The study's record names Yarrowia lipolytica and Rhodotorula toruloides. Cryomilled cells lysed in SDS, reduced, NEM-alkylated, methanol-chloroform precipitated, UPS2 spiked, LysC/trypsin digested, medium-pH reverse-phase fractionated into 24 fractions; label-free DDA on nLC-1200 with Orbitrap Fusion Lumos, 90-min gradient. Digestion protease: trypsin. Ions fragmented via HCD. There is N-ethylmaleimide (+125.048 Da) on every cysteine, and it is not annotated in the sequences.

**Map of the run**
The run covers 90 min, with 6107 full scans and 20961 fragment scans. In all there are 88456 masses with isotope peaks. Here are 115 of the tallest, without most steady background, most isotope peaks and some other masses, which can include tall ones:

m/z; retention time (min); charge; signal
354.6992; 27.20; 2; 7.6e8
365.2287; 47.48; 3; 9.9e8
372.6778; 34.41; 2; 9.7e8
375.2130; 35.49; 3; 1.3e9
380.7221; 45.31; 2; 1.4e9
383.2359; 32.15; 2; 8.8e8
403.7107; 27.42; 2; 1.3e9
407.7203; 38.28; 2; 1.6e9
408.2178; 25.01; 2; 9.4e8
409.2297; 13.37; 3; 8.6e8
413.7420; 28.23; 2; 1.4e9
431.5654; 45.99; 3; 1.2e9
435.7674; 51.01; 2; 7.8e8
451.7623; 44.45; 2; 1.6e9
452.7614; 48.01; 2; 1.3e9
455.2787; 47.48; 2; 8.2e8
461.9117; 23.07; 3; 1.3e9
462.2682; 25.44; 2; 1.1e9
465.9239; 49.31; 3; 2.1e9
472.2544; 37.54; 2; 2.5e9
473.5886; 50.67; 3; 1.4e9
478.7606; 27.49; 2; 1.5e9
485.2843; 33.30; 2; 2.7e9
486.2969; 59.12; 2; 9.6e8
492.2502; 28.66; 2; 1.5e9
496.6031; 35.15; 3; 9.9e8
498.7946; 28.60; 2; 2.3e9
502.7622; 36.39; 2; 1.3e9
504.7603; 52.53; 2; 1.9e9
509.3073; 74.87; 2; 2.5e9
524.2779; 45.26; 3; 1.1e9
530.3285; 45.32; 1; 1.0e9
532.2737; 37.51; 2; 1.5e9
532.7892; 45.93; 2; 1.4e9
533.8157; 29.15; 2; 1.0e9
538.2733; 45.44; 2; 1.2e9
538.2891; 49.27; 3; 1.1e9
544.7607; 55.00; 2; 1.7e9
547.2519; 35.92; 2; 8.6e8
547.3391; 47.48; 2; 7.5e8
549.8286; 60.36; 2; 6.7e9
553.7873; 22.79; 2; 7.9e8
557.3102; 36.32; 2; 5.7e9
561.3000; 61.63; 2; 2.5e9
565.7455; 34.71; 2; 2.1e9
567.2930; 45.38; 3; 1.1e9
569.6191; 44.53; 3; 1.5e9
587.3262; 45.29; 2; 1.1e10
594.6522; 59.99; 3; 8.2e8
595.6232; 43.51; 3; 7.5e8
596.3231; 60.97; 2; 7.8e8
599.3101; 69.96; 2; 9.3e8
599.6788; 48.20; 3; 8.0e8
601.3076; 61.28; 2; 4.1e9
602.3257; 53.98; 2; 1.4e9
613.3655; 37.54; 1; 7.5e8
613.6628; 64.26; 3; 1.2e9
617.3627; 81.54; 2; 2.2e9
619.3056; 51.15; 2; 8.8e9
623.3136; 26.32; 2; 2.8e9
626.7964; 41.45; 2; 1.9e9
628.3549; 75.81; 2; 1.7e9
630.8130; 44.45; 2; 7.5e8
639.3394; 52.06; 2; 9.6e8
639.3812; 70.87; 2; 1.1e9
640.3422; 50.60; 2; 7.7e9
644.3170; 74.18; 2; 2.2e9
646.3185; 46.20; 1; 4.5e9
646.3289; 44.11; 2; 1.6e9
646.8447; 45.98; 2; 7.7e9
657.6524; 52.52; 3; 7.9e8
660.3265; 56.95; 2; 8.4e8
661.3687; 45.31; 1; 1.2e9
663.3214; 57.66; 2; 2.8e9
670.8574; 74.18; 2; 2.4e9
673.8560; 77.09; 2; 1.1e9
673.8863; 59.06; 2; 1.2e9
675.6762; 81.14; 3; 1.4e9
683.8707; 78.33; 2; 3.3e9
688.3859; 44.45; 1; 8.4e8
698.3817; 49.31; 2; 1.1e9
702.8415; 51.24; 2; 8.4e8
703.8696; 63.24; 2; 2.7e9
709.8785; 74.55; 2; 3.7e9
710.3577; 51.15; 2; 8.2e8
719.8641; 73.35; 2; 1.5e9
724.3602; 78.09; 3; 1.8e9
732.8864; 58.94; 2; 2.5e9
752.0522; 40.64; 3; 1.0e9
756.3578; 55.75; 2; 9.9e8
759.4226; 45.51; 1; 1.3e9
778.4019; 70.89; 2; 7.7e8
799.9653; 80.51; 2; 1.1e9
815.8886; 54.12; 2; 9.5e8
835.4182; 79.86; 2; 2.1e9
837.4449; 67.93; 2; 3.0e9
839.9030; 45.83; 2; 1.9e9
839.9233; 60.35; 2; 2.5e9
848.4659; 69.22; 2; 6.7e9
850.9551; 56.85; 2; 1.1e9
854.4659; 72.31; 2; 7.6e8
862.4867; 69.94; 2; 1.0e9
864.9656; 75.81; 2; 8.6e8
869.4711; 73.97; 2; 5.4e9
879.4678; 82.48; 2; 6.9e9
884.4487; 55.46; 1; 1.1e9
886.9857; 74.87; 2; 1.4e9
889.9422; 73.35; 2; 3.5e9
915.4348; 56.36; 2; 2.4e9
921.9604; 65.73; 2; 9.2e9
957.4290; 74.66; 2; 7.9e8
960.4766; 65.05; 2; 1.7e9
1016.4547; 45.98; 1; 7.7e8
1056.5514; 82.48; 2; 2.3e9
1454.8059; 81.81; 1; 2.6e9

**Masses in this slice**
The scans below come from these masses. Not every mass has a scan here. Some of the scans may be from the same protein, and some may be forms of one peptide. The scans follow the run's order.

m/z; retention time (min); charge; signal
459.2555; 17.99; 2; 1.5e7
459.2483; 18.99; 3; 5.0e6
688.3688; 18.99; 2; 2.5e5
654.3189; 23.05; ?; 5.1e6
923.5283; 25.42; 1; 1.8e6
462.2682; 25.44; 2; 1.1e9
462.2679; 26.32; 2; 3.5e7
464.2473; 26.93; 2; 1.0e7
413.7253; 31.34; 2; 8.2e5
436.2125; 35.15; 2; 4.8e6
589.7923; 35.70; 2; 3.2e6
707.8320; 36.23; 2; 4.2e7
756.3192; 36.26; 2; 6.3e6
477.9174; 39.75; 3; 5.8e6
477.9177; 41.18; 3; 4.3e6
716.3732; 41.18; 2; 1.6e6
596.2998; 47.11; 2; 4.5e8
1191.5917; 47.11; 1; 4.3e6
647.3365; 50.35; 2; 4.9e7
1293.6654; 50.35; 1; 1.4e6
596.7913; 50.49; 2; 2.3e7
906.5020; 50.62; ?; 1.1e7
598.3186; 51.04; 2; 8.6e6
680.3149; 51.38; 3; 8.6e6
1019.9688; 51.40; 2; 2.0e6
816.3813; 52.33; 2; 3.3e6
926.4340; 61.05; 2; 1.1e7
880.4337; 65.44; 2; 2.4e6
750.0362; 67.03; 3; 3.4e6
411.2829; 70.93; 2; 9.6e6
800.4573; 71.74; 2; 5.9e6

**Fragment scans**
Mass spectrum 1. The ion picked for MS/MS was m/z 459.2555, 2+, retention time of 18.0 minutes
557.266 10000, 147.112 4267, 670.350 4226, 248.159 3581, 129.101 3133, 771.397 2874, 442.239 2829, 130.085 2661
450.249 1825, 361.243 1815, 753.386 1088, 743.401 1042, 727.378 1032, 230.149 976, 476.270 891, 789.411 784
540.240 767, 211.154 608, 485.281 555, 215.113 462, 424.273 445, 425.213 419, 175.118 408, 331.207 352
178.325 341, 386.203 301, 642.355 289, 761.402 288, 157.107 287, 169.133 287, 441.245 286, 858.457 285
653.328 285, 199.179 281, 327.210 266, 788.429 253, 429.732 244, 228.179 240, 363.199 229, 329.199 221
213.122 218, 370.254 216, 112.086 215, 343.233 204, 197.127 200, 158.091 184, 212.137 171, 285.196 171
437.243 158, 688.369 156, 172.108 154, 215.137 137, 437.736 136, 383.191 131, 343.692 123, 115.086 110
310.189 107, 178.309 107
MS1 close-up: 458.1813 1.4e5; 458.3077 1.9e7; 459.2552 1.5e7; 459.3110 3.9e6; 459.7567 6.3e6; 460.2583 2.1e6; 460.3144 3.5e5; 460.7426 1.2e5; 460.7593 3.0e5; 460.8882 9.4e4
Fragment matches: 147.112 is y1, 248.159 is y2, 361.243 is y3, 476.270 is y4, 761.402 is y7, 327.210 is b3, 442.239 is b4, 557.266 is b5, 670.350 is b6, 771.397 is b7, 386.203 is b7 2+, 129.101 is y1-H2O, 130.085 is y1-NH3, 230.149 is y2-H2O, 343.233 is y3-H2O, 310.189 is b3-NH3, 425.213 is b4-NH3, 540.240 is b5-NH3, 653.328 is b6-NH3, 753.386 is b7-H2O, 228.179 is a2, 642.355 is a6, 743.401 is a7, 450.249 is p-H2O 2+, 197.127 is int(LT-H2O), 215.137 is int(LT), 112.086 is R-NH3 immonium
Sequence: RVADDLTK (80%); else RVADDITK (15%)
These differ only by I and L, which have the same mass.

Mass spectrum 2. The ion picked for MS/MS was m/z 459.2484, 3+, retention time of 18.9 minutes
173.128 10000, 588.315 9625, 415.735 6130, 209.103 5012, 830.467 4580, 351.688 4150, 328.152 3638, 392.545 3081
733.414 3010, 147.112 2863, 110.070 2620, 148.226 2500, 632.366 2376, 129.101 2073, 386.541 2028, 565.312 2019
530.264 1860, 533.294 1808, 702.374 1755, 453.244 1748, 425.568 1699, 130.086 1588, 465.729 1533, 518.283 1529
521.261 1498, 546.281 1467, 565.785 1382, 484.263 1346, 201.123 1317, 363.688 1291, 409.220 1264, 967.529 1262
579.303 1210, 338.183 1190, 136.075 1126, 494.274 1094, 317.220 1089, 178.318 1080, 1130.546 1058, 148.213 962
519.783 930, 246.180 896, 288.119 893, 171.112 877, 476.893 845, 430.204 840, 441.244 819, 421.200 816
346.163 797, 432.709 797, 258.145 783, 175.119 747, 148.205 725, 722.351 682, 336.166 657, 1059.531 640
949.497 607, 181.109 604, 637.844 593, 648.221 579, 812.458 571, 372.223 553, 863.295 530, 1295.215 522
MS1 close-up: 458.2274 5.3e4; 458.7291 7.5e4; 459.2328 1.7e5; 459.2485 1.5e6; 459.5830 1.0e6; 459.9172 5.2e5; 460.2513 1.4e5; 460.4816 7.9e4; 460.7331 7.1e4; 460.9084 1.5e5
Fragment matches: 147.112 is y1, 246.180 is y2, 317.220 is y3, 533.294 is y5, 632.366 is y6, 733.414 is y7, 830.467 is y8, 415.735 is y8 2+, 967.529 is y9, 484.263 is y9 2+, 519.783 is y10 2+, 588.315 is y11 2+, 392.545 is y11 3+, 637.844 is y12 2+, 425.568 is y12 3+, 201.123 is b2, 338.183 is b3, 409.220 is b4, 546.281 is b5, 1059.531 is b10, 530.264 is b10 2+, 1130.546 is b11, 565.785 is b11 2+, 129.101 is y1-H2O, 130.086 is y1-NH3, 258.145 is y5-H2O 2+, 812.458 is y8-H2O, 949.497 is y9-H2O, 579.303 is y11-H2O 2+, 363.688 is b7-H2O 2+, 521.261 is b10-H2O 2+, 173.128 is a2, 518.283 is a5, 453.244 is p-H2O 3+, 171.112 is int(AV), 181.109 is int(HA-CO), 209.103 is int(HA), 288.119 is int(SEA), 336.166 is int(HPT), 346.163 is int(HAH), 110.070 is H immonium
Sequence: TVHAHPTVSEAVK (99%)

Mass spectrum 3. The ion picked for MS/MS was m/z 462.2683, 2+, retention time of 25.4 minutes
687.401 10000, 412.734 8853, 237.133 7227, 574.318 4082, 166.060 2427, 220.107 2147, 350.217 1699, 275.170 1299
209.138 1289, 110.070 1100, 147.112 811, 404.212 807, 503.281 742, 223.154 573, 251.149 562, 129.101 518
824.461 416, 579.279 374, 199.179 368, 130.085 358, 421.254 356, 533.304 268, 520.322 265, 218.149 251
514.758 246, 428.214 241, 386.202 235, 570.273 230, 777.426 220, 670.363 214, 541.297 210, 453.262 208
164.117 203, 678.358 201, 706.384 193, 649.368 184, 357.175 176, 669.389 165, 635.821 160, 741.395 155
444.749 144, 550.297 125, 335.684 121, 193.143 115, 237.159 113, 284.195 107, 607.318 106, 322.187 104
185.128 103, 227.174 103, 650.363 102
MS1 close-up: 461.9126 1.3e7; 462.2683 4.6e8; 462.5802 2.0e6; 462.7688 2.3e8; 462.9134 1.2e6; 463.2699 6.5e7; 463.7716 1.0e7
Fragment matches: 147.112 is y1, 218.149 is y2, 275.170 is y3, 404.212 is y4, 503.281 is y5, 574.318 is y6, 687.401 is y7, 824.461 is y8, 412.734 is y8 2+, 237.133 is b2, 350.217 is b3, 421.254 is b4, 520.322 is b5, 649.368 is b6, 706.384 is b7, 777.426 is b8, 129.101 is y1-H2O, 130.085 is y1-NH3, 386.202 is y4-H2O, 669.389 is y7-H2O, 209.138 is a2, 453.262 is p-H2O 2+, 185.128 is int(IA), 223.154 is int(HI-CO), 251.149 is int(HI), 284.195 is int(IAV), 322.187 is int(HIA), 357.175 is int(AVEG), 110.070 is H immonium
Sequence: VHIAVEGAK (99%)

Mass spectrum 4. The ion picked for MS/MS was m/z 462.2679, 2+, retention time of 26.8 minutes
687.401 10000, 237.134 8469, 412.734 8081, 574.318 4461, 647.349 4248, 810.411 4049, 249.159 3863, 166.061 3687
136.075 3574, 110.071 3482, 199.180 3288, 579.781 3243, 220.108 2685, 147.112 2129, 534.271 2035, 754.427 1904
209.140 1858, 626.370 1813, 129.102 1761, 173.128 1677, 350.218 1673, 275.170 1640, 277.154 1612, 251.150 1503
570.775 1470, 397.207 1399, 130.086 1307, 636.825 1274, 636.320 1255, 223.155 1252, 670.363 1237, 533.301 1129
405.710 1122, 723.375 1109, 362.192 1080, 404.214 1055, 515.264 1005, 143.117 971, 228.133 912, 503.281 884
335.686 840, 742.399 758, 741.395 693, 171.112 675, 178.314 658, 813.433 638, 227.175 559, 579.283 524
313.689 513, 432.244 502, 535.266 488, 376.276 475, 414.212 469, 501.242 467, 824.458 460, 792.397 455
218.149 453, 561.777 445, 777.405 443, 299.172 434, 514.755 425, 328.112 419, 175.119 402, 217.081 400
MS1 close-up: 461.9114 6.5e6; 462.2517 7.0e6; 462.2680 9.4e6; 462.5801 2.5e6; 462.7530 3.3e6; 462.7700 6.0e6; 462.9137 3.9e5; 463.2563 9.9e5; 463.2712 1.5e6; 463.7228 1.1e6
Same precursor as scan 3. The peaks in common include scan 3's y2, y3, y4, y5, y6, y7, y8 and y8 2+.
Fragment matches: 147.112 is y1, 218.149 is y2, 275.170 is y3, 404.214 is y4, 503.281 is y5, 574.318 is y6, 687.401 is y7, 824.458 is y8, 412.734 is y8 2+, 237.134 is b2, 350.218 is b3, 129.102 is y1-H2O, 130.086 is y1-NH3, 209.140 is a2, 143.117 is int(AV-CO), 171.112 is int(AV), 223.155 is int(HI-CO), 251.150 is int(HI), 110.071 is H immonium
Sequence: VHIAVEGAK (99%)

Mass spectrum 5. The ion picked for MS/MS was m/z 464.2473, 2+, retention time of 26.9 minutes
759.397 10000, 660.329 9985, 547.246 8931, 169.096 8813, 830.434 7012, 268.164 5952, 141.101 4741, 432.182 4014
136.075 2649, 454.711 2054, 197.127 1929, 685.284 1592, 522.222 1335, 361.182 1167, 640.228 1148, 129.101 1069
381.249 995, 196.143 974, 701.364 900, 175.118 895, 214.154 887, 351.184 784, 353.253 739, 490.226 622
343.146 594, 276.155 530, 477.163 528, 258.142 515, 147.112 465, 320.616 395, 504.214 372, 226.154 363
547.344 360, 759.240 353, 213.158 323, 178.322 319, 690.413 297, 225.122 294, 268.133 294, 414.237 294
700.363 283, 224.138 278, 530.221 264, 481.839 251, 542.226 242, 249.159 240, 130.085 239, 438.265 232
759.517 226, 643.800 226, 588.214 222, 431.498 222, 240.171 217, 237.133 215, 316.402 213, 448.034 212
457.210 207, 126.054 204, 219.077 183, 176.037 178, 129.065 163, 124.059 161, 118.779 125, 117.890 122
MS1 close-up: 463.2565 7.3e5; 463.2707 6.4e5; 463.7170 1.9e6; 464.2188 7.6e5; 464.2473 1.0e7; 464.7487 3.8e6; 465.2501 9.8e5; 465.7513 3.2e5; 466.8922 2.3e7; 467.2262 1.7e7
Fragment matches: 175.118 is y1, 361.182 is y3, 490.226 is y4, 547.246 is y5, 660.329 is y6, 759.397 is y7, 830.434 is y8, 169.096 is b2, 268.164 is b3, 381.249 is b4, 530.221 is y5-NH3, 141.101 is a2, 240.171 is a3, 353.253 is a4, 213.158 is int(VL)
Sequence: PAVLGEGER (99%)

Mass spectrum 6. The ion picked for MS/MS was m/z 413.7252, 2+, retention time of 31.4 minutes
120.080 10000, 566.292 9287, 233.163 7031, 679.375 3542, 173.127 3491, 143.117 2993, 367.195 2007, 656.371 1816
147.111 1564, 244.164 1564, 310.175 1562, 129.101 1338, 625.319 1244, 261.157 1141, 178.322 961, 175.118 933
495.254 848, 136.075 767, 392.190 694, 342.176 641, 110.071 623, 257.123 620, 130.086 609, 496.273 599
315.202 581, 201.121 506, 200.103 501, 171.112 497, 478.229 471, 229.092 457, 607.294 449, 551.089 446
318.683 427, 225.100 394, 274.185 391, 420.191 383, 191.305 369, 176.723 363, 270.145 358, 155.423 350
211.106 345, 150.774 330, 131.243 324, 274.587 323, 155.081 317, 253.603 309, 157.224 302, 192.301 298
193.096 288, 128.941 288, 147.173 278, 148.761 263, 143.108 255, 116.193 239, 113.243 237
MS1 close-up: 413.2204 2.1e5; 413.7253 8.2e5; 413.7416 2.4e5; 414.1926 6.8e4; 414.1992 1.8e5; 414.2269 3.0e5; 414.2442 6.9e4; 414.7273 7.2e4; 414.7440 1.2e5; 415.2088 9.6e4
Fragment matches: 147.111 is y1, 310.175 is y2, 367.195 is y3, 495.254 is y4, 566.292 is y5, 679.375 is y6, 261.157 is b2, 129.101 is y1-H2O, 130.086 is y1-NH3, 478.229 is y4-NH3, 233.163 is a2, 200.103 is int(AQ), 257.123 is int(AQG), 120.080 is F immonium, 136.075 is Y immonium
Sequence: FLAQGYK (95%)

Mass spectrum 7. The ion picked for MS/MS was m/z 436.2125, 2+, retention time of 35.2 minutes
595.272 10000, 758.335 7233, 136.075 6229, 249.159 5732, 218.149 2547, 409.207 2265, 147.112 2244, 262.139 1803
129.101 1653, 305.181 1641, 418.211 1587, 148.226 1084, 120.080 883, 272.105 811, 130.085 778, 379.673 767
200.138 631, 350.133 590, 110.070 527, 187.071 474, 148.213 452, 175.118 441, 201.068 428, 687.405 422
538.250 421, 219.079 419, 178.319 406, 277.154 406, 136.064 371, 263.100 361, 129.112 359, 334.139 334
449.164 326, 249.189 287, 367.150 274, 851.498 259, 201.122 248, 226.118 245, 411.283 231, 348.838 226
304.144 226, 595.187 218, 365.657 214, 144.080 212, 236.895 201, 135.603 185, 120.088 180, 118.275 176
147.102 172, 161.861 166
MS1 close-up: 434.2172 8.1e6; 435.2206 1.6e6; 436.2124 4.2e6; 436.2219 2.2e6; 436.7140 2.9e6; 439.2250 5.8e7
Fragment matches: 147.112 is y1, 262.139 is y2, 409.207 is y3, 538.250 is y4, 595.272 is y5, 758.335 is y6, 379.673 is y6 2+, 277.154 is b2, 129.101 is y1-H2O, 130.085 is y1-NH3, 249.159 is a2, 187.071 is int(GE), 263.100 is int(FD), 334.139 is int(GEF), 350.133 is int(YGE), 449.164 is int(GEFD), 120.080 is F immonium, 136.075 is Y immonium
Sequence: LYGEFDK (99%)

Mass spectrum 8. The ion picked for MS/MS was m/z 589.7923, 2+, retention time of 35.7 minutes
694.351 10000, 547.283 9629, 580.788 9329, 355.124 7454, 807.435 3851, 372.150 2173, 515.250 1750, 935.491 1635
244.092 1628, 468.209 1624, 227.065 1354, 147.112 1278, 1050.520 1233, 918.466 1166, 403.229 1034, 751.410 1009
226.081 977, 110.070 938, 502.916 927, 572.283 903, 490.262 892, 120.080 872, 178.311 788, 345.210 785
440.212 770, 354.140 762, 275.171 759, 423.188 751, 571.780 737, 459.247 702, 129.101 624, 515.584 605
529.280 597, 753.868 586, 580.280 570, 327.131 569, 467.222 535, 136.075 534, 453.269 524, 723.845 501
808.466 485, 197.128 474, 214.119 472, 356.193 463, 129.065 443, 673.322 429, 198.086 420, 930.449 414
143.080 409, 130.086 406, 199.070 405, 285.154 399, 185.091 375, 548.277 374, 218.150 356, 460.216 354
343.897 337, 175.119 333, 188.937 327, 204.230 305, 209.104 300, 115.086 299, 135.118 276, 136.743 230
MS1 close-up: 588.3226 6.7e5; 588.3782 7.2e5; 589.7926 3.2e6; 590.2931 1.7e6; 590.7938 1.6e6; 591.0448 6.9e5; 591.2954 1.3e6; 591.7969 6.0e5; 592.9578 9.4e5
Fragment matches: 147.112 is y1, 218.150 is y2, 275.171 is y3, 403.229 is y5, 490.262 is y6, 547.283 is y7, 694.351 is y8, 807.435 is y9, 935.491 is y10, 1050.520 is y11, 244.092 is b2, 372.150 is b3, 129.101 is y1-H2O, 130.086 is y1-NH3, 918.466 is y10-NH3, 459.247 is y10-H2O 2+, 226.081 is b2-H2O, 227.065 is b2-NH3, 354.140 is b3-H2O, 355.124 is b3-NH3, 467.222 is b4-H2O, 468.209 is b4-NH3, 580.788 is p-H2O 2+, 129.065 is int(GA), 120.080 is F immonium
Sequence: QDQLFGSGAGAK (99%)

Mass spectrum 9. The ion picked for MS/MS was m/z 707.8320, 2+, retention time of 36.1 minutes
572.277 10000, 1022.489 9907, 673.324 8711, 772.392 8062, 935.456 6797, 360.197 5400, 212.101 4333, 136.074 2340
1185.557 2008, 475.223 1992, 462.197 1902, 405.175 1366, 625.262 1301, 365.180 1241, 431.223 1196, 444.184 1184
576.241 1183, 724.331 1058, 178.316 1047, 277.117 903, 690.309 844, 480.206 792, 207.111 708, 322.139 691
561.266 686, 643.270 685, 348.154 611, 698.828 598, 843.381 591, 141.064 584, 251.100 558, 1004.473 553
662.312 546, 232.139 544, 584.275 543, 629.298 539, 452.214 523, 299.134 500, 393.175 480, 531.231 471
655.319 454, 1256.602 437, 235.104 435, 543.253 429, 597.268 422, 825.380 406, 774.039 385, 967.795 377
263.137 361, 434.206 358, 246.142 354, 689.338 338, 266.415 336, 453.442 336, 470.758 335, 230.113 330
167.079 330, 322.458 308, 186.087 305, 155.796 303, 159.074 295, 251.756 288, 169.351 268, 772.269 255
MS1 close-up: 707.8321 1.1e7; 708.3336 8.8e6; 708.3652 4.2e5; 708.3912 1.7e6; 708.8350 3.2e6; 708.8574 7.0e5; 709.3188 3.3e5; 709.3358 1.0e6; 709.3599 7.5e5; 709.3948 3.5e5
Fragment matches: 232.139 is y2, 360.197 is y3, 475.223 is y4, 572.277 is y5, 673.324 is y6, 772.392 is y7, 935.456 is y8, 1022.489 is y9, 1185.557 is y10, 159.074 is b2, 230.113 is b3, 393.175 is b4, 480.206 is b5, 643.270 is b6, 843.381 is b8, 655.319 is y6-H2O, 1004.473 is y9-H2O, 584.275 is y10-H2O 2+, 141.064 is b2-H2O, 212.101 is b3-H2O, 462.197 is b5-H2O, 625.262 is b6-H2O, 724.331 is b7-H2O, 825.380 is b8-H2O, 365.180 is a4, 452.214 is a5, 698.828 is p-H2O 2+, 186.087 is int(QG), 251.100 is int(YS), 263.137 is int(YV), 322.139 is int(AYS), 136.074 is Y immonium
Sequence: GTAYSYVTPDQGR (99%)

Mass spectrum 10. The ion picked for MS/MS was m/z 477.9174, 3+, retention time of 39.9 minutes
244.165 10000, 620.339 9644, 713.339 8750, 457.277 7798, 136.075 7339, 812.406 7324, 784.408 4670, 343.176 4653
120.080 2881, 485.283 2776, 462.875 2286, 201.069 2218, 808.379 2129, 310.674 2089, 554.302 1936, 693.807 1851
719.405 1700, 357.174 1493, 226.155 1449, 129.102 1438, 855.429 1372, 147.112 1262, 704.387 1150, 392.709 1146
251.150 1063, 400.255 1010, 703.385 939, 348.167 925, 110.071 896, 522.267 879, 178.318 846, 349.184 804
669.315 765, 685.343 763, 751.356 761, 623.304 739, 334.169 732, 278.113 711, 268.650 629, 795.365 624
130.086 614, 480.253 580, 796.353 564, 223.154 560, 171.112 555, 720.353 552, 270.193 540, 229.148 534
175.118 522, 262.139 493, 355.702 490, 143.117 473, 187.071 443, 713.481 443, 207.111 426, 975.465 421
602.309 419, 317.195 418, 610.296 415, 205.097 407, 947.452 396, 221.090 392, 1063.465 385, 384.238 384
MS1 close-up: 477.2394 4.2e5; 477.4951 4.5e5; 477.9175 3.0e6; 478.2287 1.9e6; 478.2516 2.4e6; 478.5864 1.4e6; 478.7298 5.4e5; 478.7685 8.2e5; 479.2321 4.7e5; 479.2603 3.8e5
Fragment matches: 147.112 is y1, 244.165 is y2, 400.255 is y4, 457.277 is y5, 620.339 is y6, 310.674 is y6 2+, 719.405 is y7, 270.193 is b2, 384.238 is b3, 485.283 is b4, 713.339 is b5, 357.174 is b5 2+, 812.406 is b6, 975.465 is b7, 129.102 is y1-H2O, 130.086 is y1-NH3, 226.155 is y2-H2O, 348.167 is b5-H2O 2+, 685.343 is a5, 784.408 is a6, 221.090 is int(YG), 278.113 is int(YGG), 136.075 is Y immonium
Sequence: IRNTCVYGGVPK (99%)

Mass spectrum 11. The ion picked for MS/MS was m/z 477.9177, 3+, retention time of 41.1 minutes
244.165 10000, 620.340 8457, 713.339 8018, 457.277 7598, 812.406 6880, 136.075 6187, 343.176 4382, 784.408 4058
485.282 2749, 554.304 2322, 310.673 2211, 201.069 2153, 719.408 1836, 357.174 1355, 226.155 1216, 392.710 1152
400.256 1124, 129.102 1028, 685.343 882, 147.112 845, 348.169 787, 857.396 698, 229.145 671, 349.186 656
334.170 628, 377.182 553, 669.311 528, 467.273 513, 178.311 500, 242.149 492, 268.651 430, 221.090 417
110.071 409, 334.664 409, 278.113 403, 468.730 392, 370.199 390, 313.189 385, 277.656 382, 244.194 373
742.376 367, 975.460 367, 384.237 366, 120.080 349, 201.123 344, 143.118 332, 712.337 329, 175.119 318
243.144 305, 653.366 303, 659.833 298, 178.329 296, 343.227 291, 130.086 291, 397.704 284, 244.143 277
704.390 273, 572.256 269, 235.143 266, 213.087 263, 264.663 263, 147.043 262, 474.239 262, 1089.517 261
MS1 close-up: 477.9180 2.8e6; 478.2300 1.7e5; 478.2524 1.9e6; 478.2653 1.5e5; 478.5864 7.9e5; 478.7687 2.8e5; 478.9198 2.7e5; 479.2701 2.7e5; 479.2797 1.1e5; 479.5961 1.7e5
The same precursor as scan 10. The peaks in common include that scan's b7, y1, y2, y4, y5, y6, y6 2+ and y7.
Fragment matches: 147.112 is y1, 244.165 is y2, 400.256 is y4, 457.277 is y5, 229.145 is y5 2+, 620.340 is y6, 310.673 is y6 2+, 719.408 is y7, 474.239 is y8 2+, 659.833 is y11 2+, 384.237 is b3, 485.282 is b4, 243.144 is b4 2+, 713.339 is b5, 357.174 is b5 2+, 812.406 is b6, 975.460 is b7, 1089.517 is b9, 129.102 is y1-H2O, 130.086 is y1-NH3, 226.155 is y2-H2O, 467.273 is b4-H2O, 348.169 is b5-H2O 2+, 397.704 is b6-H2O 2+, 685.343 is a5, 784.408 is a6, 221.090 is int(YG), 278.113 is int(YGG), 377.182 is int(VYGG), 136.075 is Y immonium
Sequence: IRNTCVYGGVPK (99%)

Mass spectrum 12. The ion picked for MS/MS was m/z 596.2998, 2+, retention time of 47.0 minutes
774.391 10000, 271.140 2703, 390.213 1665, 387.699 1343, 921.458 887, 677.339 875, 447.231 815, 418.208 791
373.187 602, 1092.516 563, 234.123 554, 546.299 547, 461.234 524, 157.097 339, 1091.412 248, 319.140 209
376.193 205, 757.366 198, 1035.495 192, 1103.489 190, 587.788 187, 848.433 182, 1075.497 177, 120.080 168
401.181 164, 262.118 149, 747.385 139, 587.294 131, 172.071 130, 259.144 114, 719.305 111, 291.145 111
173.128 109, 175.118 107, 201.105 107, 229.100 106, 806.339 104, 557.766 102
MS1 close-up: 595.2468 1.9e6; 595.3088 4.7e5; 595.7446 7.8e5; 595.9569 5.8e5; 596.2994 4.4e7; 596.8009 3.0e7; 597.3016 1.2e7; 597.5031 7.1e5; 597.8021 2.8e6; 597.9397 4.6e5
Fragment matches: 175.118 is y1, 376.193 is y3, 447.231 is y4, 546.299 is y5, 677.339 is y6, 774.391 is y7, 387.699 is y7 2+, 921.458 is y8, 461.234 is y8 2+, 1035.495 is y9, 1092.516 is y10, 157.097 is b2, 271.140 is b3, 418.208 is b4, 757.366 is y7-NH3, 1075.497 is y10-NH3, 401.181 is b4-NH3, 390.213 is a4, 587.294 is p-H2O 2+, 587.788 is p-NH3 2+, 172.071 is int(GN), 201.105 is int(PM-CO), 229.100 is int(PM), 234.123 is int(NF-CO), 262.118 is int(NF), 319.140 is int(GNF), 120.080 is F immonium
Sequence: VGNFPMVANSR (99%)

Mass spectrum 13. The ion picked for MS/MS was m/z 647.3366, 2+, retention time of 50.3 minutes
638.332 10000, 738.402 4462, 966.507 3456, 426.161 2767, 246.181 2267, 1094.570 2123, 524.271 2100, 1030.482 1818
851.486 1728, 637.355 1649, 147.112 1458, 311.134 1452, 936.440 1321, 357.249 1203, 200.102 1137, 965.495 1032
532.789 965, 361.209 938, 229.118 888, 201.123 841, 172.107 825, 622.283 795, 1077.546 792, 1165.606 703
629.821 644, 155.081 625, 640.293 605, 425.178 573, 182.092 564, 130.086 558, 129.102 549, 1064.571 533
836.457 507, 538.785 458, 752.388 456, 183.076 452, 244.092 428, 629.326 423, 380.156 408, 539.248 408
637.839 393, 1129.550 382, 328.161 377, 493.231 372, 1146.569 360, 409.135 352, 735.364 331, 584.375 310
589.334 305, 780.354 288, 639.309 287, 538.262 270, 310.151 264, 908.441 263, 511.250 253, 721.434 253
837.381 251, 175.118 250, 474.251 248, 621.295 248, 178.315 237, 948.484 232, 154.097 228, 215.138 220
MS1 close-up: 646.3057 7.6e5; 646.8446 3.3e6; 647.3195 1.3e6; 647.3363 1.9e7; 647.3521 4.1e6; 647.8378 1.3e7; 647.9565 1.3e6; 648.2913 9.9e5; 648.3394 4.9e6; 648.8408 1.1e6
Fragment matches: 147.112 is y1, 246.181 is y2, 361.209 is y3, 524.271 is y4, 637.355 is y5, 738.402 is y6, 851.486 is y7, 966.507 is y8, 1094.570 is y9, 1165.606 is y10, 200.102 is b2, 328.161 is b3, 129.102 is y1-H2O, 130.086 is y1-NH3, 1077.546 is y9-NH3, 538.785 is y9-H2O 2+, 182.092 is b2-H2O, 183.076 is b2-NH3, 310.151 is b3-H2O, 311.134 is b3-NH3, 425.178 is b4-H2O, 426.161 is b4-NH3, 538.262 is b5-H2O, 539.248 is b5-NH3, 639.309 is b6-H2O, 640.293 is b6-NH3, 752.388 is b7-H2O, 1030.482 is b9-H2O, 1129.550 is b10-H2O, 172.107 is a2, 638.332 is p-H2O 2+, 201.123 is int(DL-CO), 215.138 is int(LT), 229.118 is int(DL), 244.092 is int(QD), 493.231 is int(TIYD)
Sequence: QAQDLTIYDVK (99%)

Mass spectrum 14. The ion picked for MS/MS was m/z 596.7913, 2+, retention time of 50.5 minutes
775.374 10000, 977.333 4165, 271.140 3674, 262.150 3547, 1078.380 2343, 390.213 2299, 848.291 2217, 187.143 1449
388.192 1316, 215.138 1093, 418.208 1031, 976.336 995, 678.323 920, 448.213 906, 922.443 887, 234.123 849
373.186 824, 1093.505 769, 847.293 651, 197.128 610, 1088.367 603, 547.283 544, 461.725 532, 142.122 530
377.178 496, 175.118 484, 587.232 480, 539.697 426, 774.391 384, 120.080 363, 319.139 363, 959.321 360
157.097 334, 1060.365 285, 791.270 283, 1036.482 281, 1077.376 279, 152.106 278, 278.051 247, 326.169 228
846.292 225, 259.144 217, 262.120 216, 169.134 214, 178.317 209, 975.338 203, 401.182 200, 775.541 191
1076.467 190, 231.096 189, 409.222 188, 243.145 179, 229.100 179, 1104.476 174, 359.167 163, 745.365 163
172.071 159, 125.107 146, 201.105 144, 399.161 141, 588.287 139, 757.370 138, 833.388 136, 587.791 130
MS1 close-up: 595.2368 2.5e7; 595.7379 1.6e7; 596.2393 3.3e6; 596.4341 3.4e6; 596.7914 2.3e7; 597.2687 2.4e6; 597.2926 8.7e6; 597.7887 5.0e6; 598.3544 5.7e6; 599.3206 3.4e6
Compared with scan 12, the neutral mass is about 0.98 Da heavier. The peaks in common include that scan's b2, b3, b4 and y1. Shifted by that mass: scan 12's y3 to 377.178, y4 to 448.213, y5 to 547.283, y6 to 678.323, y7 to 775.374.
Fragment matches: 175.118 is y1, 262.150 is y2, 377.178 is y3, 448.213 is y4, 547.283 is y5, 678.323 is y6, 775.374 is y7, 388.192 is y7 2+, 922.443 is y8, 461.725 is y8 2+, 1036.482 is y9, 1093.505 is y10, 157.097 is b2, 271.140 is b3, 418.208 is b4, 745.365 is b7, 359.167 is y3-H2O, 757.370 is y7-H2O, 401.182 is b4-NH3, 243.145 is a3, 390.213 is a4, 587.791 is p-H2O 2+, 172.071 is int(GN), 201.105 is int(PM-CO), 229.100 is int(PM), 234.123 is int(NF-CO), 262.120 is int(NF), 319.139 is int(GNF), 120.080 is F immonium, 588.287 is p-H2O 2+ M+1
Sequence: VGNFPMVAN[Deamidated]SR (99%)

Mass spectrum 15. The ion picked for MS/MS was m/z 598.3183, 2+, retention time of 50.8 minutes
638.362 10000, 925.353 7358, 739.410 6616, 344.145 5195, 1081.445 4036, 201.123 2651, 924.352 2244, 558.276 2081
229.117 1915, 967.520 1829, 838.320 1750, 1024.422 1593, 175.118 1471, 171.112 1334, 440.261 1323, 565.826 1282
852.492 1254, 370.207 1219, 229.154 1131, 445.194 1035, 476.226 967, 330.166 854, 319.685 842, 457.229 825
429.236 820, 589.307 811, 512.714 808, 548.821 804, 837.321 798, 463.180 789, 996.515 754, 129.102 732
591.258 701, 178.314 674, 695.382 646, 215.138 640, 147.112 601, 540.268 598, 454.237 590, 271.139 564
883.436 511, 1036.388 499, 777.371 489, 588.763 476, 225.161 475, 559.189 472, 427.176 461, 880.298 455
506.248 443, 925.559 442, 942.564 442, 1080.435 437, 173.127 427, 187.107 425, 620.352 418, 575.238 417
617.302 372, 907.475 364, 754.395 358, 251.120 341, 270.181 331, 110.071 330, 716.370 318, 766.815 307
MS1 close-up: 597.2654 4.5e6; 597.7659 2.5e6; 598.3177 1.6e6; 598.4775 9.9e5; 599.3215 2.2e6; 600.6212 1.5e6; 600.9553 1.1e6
Fragment matches: 175.118 is y1, 440.261 is y4, 638.362 is y6, 319.685 is y6 2+, 739.410 is y7, 370.207 is y7 2+, 852.492 is y8, 967.520 is y9, 229.117 is b2, 344.145 is b3, 457.229 is b4, 558.276 is b5, 620.352 is y6-H2O, 540.268 is b5-H2O, 201.123 is a2, 429.236 is a4, 215.138 is int(IT), 330.166 is int(DIT)
Sequence: DLDITPTPPAR (99%)

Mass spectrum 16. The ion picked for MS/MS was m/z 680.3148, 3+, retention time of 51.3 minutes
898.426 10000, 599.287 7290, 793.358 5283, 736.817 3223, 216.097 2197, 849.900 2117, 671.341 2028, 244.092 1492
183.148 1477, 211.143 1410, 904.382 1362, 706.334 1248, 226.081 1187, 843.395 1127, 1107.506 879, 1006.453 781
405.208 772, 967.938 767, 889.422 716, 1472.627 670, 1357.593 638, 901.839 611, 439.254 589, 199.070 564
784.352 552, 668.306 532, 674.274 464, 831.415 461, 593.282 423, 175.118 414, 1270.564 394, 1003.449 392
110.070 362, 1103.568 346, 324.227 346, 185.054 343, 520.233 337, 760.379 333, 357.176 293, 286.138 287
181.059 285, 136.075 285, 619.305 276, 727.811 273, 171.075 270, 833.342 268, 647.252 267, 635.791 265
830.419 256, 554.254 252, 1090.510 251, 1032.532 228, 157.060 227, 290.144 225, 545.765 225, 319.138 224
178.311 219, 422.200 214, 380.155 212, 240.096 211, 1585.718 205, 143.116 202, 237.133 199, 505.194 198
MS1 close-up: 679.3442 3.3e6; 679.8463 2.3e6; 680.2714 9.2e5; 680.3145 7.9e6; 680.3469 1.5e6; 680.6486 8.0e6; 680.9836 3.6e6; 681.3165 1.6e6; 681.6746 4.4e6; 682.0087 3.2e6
Fragment matches: 175.118 is y1, 405.208 is y3, 520.233 is y4, 619.305 is y5, 706.334 is y6, 843.395 is y7, 422.200 is y7 2+, 1006.453 is y8, 1107.506 is y9, 554.254 is y9 2+, 1270.564 is y10, 635.791 is y10 2+, 1357.593 is y11, 1472.627 is y12, 736.817 is y12 2+, 1585.718 is y13, 793.358 is y13 2+, 849.900 is y14 2+, 898.426 is y15 2+, 599.287 is y15 3+, 244.092 is b2, 727.811 is y12-H2O 2+, 784.352 is y13-H2O 2+, 889.422 is y15-H2O 2+, 226.081 is b2-H2O, 216.097 is a2, 183.148 is int(PL-CO), 211.143 is int(PL), 324.227 is int(PLI), 439.254 is int(PLID), 110.070 is H immonium, 136.075 is Y immonium
Sequence: NEPLIDSYTYHSVDTER (99%)

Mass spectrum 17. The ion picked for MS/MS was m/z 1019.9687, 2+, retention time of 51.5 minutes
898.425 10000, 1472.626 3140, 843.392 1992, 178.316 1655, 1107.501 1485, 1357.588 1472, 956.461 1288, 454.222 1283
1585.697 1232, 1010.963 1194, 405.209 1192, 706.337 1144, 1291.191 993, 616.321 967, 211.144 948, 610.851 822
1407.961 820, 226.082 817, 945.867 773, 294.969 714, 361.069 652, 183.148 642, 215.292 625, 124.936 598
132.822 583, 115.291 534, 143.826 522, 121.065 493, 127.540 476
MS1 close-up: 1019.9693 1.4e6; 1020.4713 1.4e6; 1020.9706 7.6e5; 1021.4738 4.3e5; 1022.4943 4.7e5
The same neutral mass as scan 16, in a different charge state and at about the same time. The peaks in common include scan 16's y3, y6, y7, y9, y11, y12, y13 and y15 2+.
Fragment matches: 405.209 is y3, 706.337 is y6, 843.392 is y7, 1107.501 is y9, 1357.588 is y11, 1472.626 is y12, 1585.697 is y13, 898.425 is y15 2+, 454.222 is b4, 226.082 is b2-H2O, 1010.963 is p-H2O 2+, 183.148 is int(PL-CO), 211.144 is int(PL)
Sequence: NEPLIDSYTYHSVDTER (99%)

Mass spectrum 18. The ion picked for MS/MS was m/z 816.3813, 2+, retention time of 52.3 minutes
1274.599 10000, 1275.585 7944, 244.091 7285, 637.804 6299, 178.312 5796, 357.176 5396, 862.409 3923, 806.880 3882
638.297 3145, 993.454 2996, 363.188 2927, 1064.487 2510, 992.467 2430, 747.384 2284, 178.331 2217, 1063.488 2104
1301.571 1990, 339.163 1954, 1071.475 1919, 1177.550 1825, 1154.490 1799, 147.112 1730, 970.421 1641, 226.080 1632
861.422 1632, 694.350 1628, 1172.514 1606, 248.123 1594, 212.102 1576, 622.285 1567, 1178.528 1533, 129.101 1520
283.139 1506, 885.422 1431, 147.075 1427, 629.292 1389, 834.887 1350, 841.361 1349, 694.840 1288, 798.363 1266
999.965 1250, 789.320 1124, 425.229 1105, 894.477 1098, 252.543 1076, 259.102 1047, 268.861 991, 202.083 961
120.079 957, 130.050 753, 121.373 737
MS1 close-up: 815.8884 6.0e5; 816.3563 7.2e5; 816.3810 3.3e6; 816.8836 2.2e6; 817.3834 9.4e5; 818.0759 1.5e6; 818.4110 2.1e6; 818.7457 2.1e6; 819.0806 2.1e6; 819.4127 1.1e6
Fragment matches: no ion series assigned
Sequence: unidentified

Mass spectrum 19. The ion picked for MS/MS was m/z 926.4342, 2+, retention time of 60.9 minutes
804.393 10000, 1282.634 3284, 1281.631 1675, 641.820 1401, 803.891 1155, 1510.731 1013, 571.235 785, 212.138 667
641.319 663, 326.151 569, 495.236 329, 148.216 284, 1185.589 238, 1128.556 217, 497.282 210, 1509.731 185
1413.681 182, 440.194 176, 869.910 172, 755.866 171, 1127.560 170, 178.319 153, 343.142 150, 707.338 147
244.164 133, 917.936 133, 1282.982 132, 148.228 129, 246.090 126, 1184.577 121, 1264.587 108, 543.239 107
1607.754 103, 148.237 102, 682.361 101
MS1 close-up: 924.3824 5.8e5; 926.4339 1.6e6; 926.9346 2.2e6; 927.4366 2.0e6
Fragment matches: 497.282 is y5, 682.361 is y7, 1127.560 is y11, 1184.577 is y12, 1281.631 is y13, 641.319 is y13 2+, 1509.731 is y15, 803.891 is y16 2+, 246.090 is b3, 343.142 is b4, 440.194 is b5, 571.235 is b6, 543.239 is a6, 326.151 is int(MPP), 1128.556 is y11 M+1
Sequence: GGMPPMPGPSNFNAPAGPR (90%)

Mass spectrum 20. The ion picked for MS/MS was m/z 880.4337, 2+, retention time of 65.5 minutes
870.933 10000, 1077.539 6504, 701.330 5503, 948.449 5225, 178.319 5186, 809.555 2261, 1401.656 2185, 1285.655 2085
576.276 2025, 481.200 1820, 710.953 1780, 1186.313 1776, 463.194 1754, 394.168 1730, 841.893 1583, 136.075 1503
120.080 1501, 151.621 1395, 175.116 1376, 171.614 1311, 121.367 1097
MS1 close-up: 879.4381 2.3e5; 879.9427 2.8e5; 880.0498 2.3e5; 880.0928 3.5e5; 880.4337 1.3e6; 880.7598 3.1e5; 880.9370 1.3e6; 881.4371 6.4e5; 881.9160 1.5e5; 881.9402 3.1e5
Fragment matches: no ion series assigned
Sequence: none found

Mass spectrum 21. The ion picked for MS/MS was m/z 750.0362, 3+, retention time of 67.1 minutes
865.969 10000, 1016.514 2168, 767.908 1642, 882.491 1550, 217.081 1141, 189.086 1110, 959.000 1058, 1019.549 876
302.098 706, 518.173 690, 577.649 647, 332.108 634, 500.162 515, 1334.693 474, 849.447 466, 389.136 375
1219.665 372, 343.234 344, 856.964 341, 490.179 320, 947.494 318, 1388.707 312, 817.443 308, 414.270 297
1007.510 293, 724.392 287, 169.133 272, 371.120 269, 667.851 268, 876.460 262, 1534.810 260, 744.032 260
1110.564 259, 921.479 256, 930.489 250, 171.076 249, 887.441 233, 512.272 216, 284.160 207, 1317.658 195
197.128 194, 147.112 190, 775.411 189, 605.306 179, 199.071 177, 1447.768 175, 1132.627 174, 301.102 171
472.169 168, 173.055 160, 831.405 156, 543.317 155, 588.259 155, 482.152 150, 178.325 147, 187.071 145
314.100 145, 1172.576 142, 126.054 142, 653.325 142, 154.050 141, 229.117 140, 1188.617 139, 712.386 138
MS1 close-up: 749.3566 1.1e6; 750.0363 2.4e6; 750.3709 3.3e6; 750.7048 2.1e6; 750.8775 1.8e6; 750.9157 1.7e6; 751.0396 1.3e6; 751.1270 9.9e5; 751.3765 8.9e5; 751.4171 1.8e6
Fragment matches: 147.112 is y1, 343.234 is y3, 414.270 is y4, 543.317 is y5, 882.491 is y8, 1019.549 is y9, 1132.627 is y10, 1219.665 is y11, 1334.693 is y12, 667.851 is y12 2+, 1447.768 is y13, 724.392 is y13 2+, 1534.810 is y14, 767.908 is y14 2+, 817.443 is y15 2+, 865.969 is y16 2+, 930.489 is y17 2+, 959.000 is y18 2+, 1016.514 is y19 2+, 217.081 is b2, 332.108 is b3, 518.173 is b5, 1317.658 is y12-NH3, 856.964 is y16-H2O 2+, 921.479 is y17-H2O 2+, 1007.510 is y19-H2O 2+, 199.071 is b2-H2O, 314.100 is b3-H2O, 371.120 is b4-H2O, 500.162 is b5-H2O, 189.086 is a2, 490.179 is a5, 744.032 is p-H2O 3+, 169.133 is int(PV-CO), 173.055 is int(DG), 187.071 is int(GE), 197.128 is int(PV), 229.117 is int(LD), 284.160 is int(PVS), 302.098 is int(EDG), 512.272 is int(PVSLD)
Sequence: SEDGEPVSLDSLHPLEEAPVK (99%)

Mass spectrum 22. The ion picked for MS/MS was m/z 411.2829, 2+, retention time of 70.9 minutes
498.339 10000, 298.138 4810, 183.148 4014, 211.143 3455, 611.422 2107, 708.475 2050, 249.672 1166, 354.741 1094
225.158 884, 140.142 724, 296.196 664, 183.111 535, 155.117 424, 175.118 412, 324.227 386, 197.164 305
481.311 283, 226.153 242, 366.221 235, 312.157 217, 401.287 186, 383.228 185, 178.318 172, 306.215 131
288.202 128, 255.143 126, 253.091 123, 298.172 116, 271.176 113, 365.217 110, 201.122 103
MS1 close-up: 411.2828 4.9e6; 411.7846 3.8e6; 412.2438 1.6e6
Fragment matches: 175.118 is y1, 288.202 is y2, 401.287 is y3, 498.339 is y4, 249.672 is y4 2+, 611.422 is y5, 306.215 is y5 2+, 708.475 is y6, 354.741 is y6 2+, 211.143 is b2, 324.227 is b3, 271.176 is y2-NH3, 481.311 is y4-NH3, 183.148 is a2
Sequence: LPIPILR (25%); else LPLPLLR (20%); else IPIPLLR (20%); else IPLPIIR (20%)
These differ only by I and L, which have the same mass.

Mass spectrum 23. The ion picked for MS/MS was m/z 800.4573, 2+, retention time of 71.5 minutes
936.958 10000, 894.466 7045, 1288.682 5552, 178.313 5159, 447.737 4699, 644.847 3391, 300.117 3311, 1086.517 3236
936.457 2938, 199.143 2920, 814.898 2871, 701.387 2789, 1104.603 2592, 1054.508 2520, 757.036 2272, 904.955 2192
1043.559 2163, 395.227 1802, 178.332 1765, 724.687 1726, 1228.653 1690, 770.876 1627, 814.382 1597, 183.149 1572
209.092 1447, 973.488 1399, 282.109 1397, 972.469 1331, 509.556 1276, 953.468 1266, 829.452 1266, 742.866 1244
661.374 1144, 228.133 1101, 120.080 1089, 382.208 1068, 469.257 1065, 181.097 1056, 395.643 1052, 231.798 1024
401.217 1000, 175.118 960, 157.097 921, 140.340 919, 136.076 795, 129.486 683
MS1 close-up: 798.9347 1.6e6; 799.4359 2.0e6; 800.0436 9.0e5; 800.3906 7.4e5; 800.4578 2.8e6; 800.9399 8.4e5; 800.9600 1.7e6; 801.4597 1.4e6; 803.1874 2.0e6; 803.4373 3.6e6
Fragment matches: 175.118 is y1, 401.217 is y3, 894.466 is y8, 447.737 is y8 2+, 1104.603 is y10, 1288.682 is y12, 644.847 is y12 2+, 701.387 is y13 2+, 199.143 is b2, 395.227 is int(LPSP)
Sequence: VVLPSPIPPEGIPER (90%)

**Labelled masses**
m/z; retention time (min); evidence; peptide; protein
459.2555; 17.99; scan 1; RVADDLTK (I or L uncertain); RNA helicase (A0A2S9ZY25)
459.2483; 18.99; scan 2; TVHAHPTVSEAVK; Dihydrolipoyl dehydrogenase (A0A2T0A1Q7)
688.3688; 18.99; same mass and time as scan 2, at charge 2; TVHAHPTVSEAVK; Dihydrolipoyl dehydrogenase (A0A2T0A1Q7)
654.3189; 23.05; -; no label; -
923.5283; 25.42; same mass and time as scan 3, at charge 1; VHIAVEGAK; Dihydrolipoyl dehydrogenase (A0A2T0A1Q7)
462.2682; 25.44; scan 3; VHIAVEGAK; Dihydrolipoyl dehydrogenase (A0A2T0A1Q7)
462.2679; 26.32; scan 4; VHIAVEGAK; Dihydrolipoyl dehydrogenase (A0A2T0A1Q7)
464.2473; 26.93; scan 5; PAVLGEGER; BY PROTMAP: gi|342319728|gb|EGU11675.1| Proteasome subunit alpha type [Rhodotorula glutinis ATCC 204091] (A0A0K3CCZ4)
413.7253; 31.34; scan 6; FLAQGYK; DNA mismatch repair protein (A0A511KB66)
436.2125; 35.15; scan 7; LYGEFDK; DNA mismatch repair protein (A0A511KB66)
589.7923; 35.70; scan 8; QDQLFGSGAGAK; ENTH domain-containing protein (A0A2T0A195)
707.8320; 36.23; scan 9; GTAYSYVTPDQGR; RNA helicase (A0A2S9ZY25)
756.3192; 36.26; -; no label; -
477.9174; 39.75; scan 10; IRNTCVYGGVPK; RNA helicase (A0A2S9ZY25)
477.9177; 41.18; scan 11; IRNTCVYGGVPK; RNA helicase (A0A2S9ZY25)
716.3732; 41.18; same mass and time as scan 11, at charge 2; IRNTCVYGGVPK; RNA helicase (A0A2S9ZY25)
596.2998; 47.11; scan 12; VGNFPMVANSR; Dihydrolipoyl dehydrogenase (A0A2T0A1Q7)
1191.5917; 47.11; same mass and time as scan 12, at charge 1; VGNFPMVANSR; Dihydrolipoyl dehydrogenase (A0A2T0A1Q7)
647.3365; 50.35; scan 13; QAQDLTIYDVK; ENTH domain-containing protein (A0A2T0A195)
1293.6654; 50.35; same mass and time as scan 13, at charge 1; QAQDLTIYDVK; ENTH domain-containing protein (A0A2T0A195)
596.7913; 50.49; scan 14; VGNFPMVAN[Deamidated]SR; Dihydrolipoyl dehydrogenase (A0A2T0A1Q7)
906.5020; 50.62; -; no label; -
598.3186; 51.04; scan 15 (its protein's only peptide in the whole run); DLDITPTPPAR; Uncharacterized protein (A0A0K3CB81) (rests on one peptide)
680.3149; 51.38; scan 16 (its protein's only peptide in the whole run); NEPLIDSYTYHSVDTER; Ribonuclease (A0A0K3CB53) (rests on one peptide)
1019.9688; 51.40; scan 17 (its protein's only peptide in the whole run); NEPLIDSYTYHSVDTER; Ribonuclease (A0A0K3CB53) (rests on one peptide)
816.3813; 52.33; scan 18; no label; -
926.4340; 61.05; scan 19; GGMPPMPGPSNFNAPAGPR; BY PROTMAP: gi|342319728|gb|EGU11675.1| Proteasome subunit alpha type [Rhodotorula glutinis ATCC 204091] (A0A0K3CCZ4)
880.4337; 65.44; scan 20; no label; -
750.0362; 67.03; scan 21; SEDGEPVSLDSLHPLEEAPVK; BY PROTMAP: gi|342319728|gb|EGU11675.1| Proteasome subunit alpha type [Rhodotorula glutinis ATCC 204091] (A0A0K3CCZ4)
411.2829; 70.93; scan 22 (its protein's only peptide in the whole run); LPIPILR (I or L uncertain); Proteophosphoglycan ppg4 (A0A2T0AAS6) (rests on one peptide)
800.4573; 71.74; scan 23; VVLPSPIPPEGIPER; Fe2OG dioxygenase domain-containing protein (A0A0K3C8V4)

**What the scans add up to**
- Scans 1, 9, 10 and 11: 3 peptides of RNA helicase (AAT19DRAFT_10822, A0A2S9ZY25). These scans cover residues 229-240, 384-391 and 471-483 of its 554 residues.
- Scans 2, 3, 4, 12 and 14: 3 peptides of Dihydrolipoyl dehydrogenase (AAT19DRAFT_10040, A0A2T0A1Q7). These scans cover residues 282-290, 411-421 and 476-488 of its 502 residues.
- Scans 5, 19 and 21: 3 peptides of BY PROTMAP: gi|342319728|gb|EGU11675.1| Proteasome subunit alpha type [Rhodotorula glutinis ATCC 204091] (FGENESH: predicted gene_6.402, A0A0K3CCZ4). These scans cover residues 347-365, 577-597 and 913-921 of its 1211 residues.
- Scans 6 and 7: 2 peptides of DNA mismatch repair protein (Rt10032_c03g1616, A0A511KB66). These scans cover residues 392-398 and 914-920 of its 1254 residues.
- Scans 8 and 13: 2 peptides of ENTH domain-containing protein (AAT19DRAFT_9903, A0A2T0A195). These scans cover residues 14-24 and 488-499 of its 514 residues.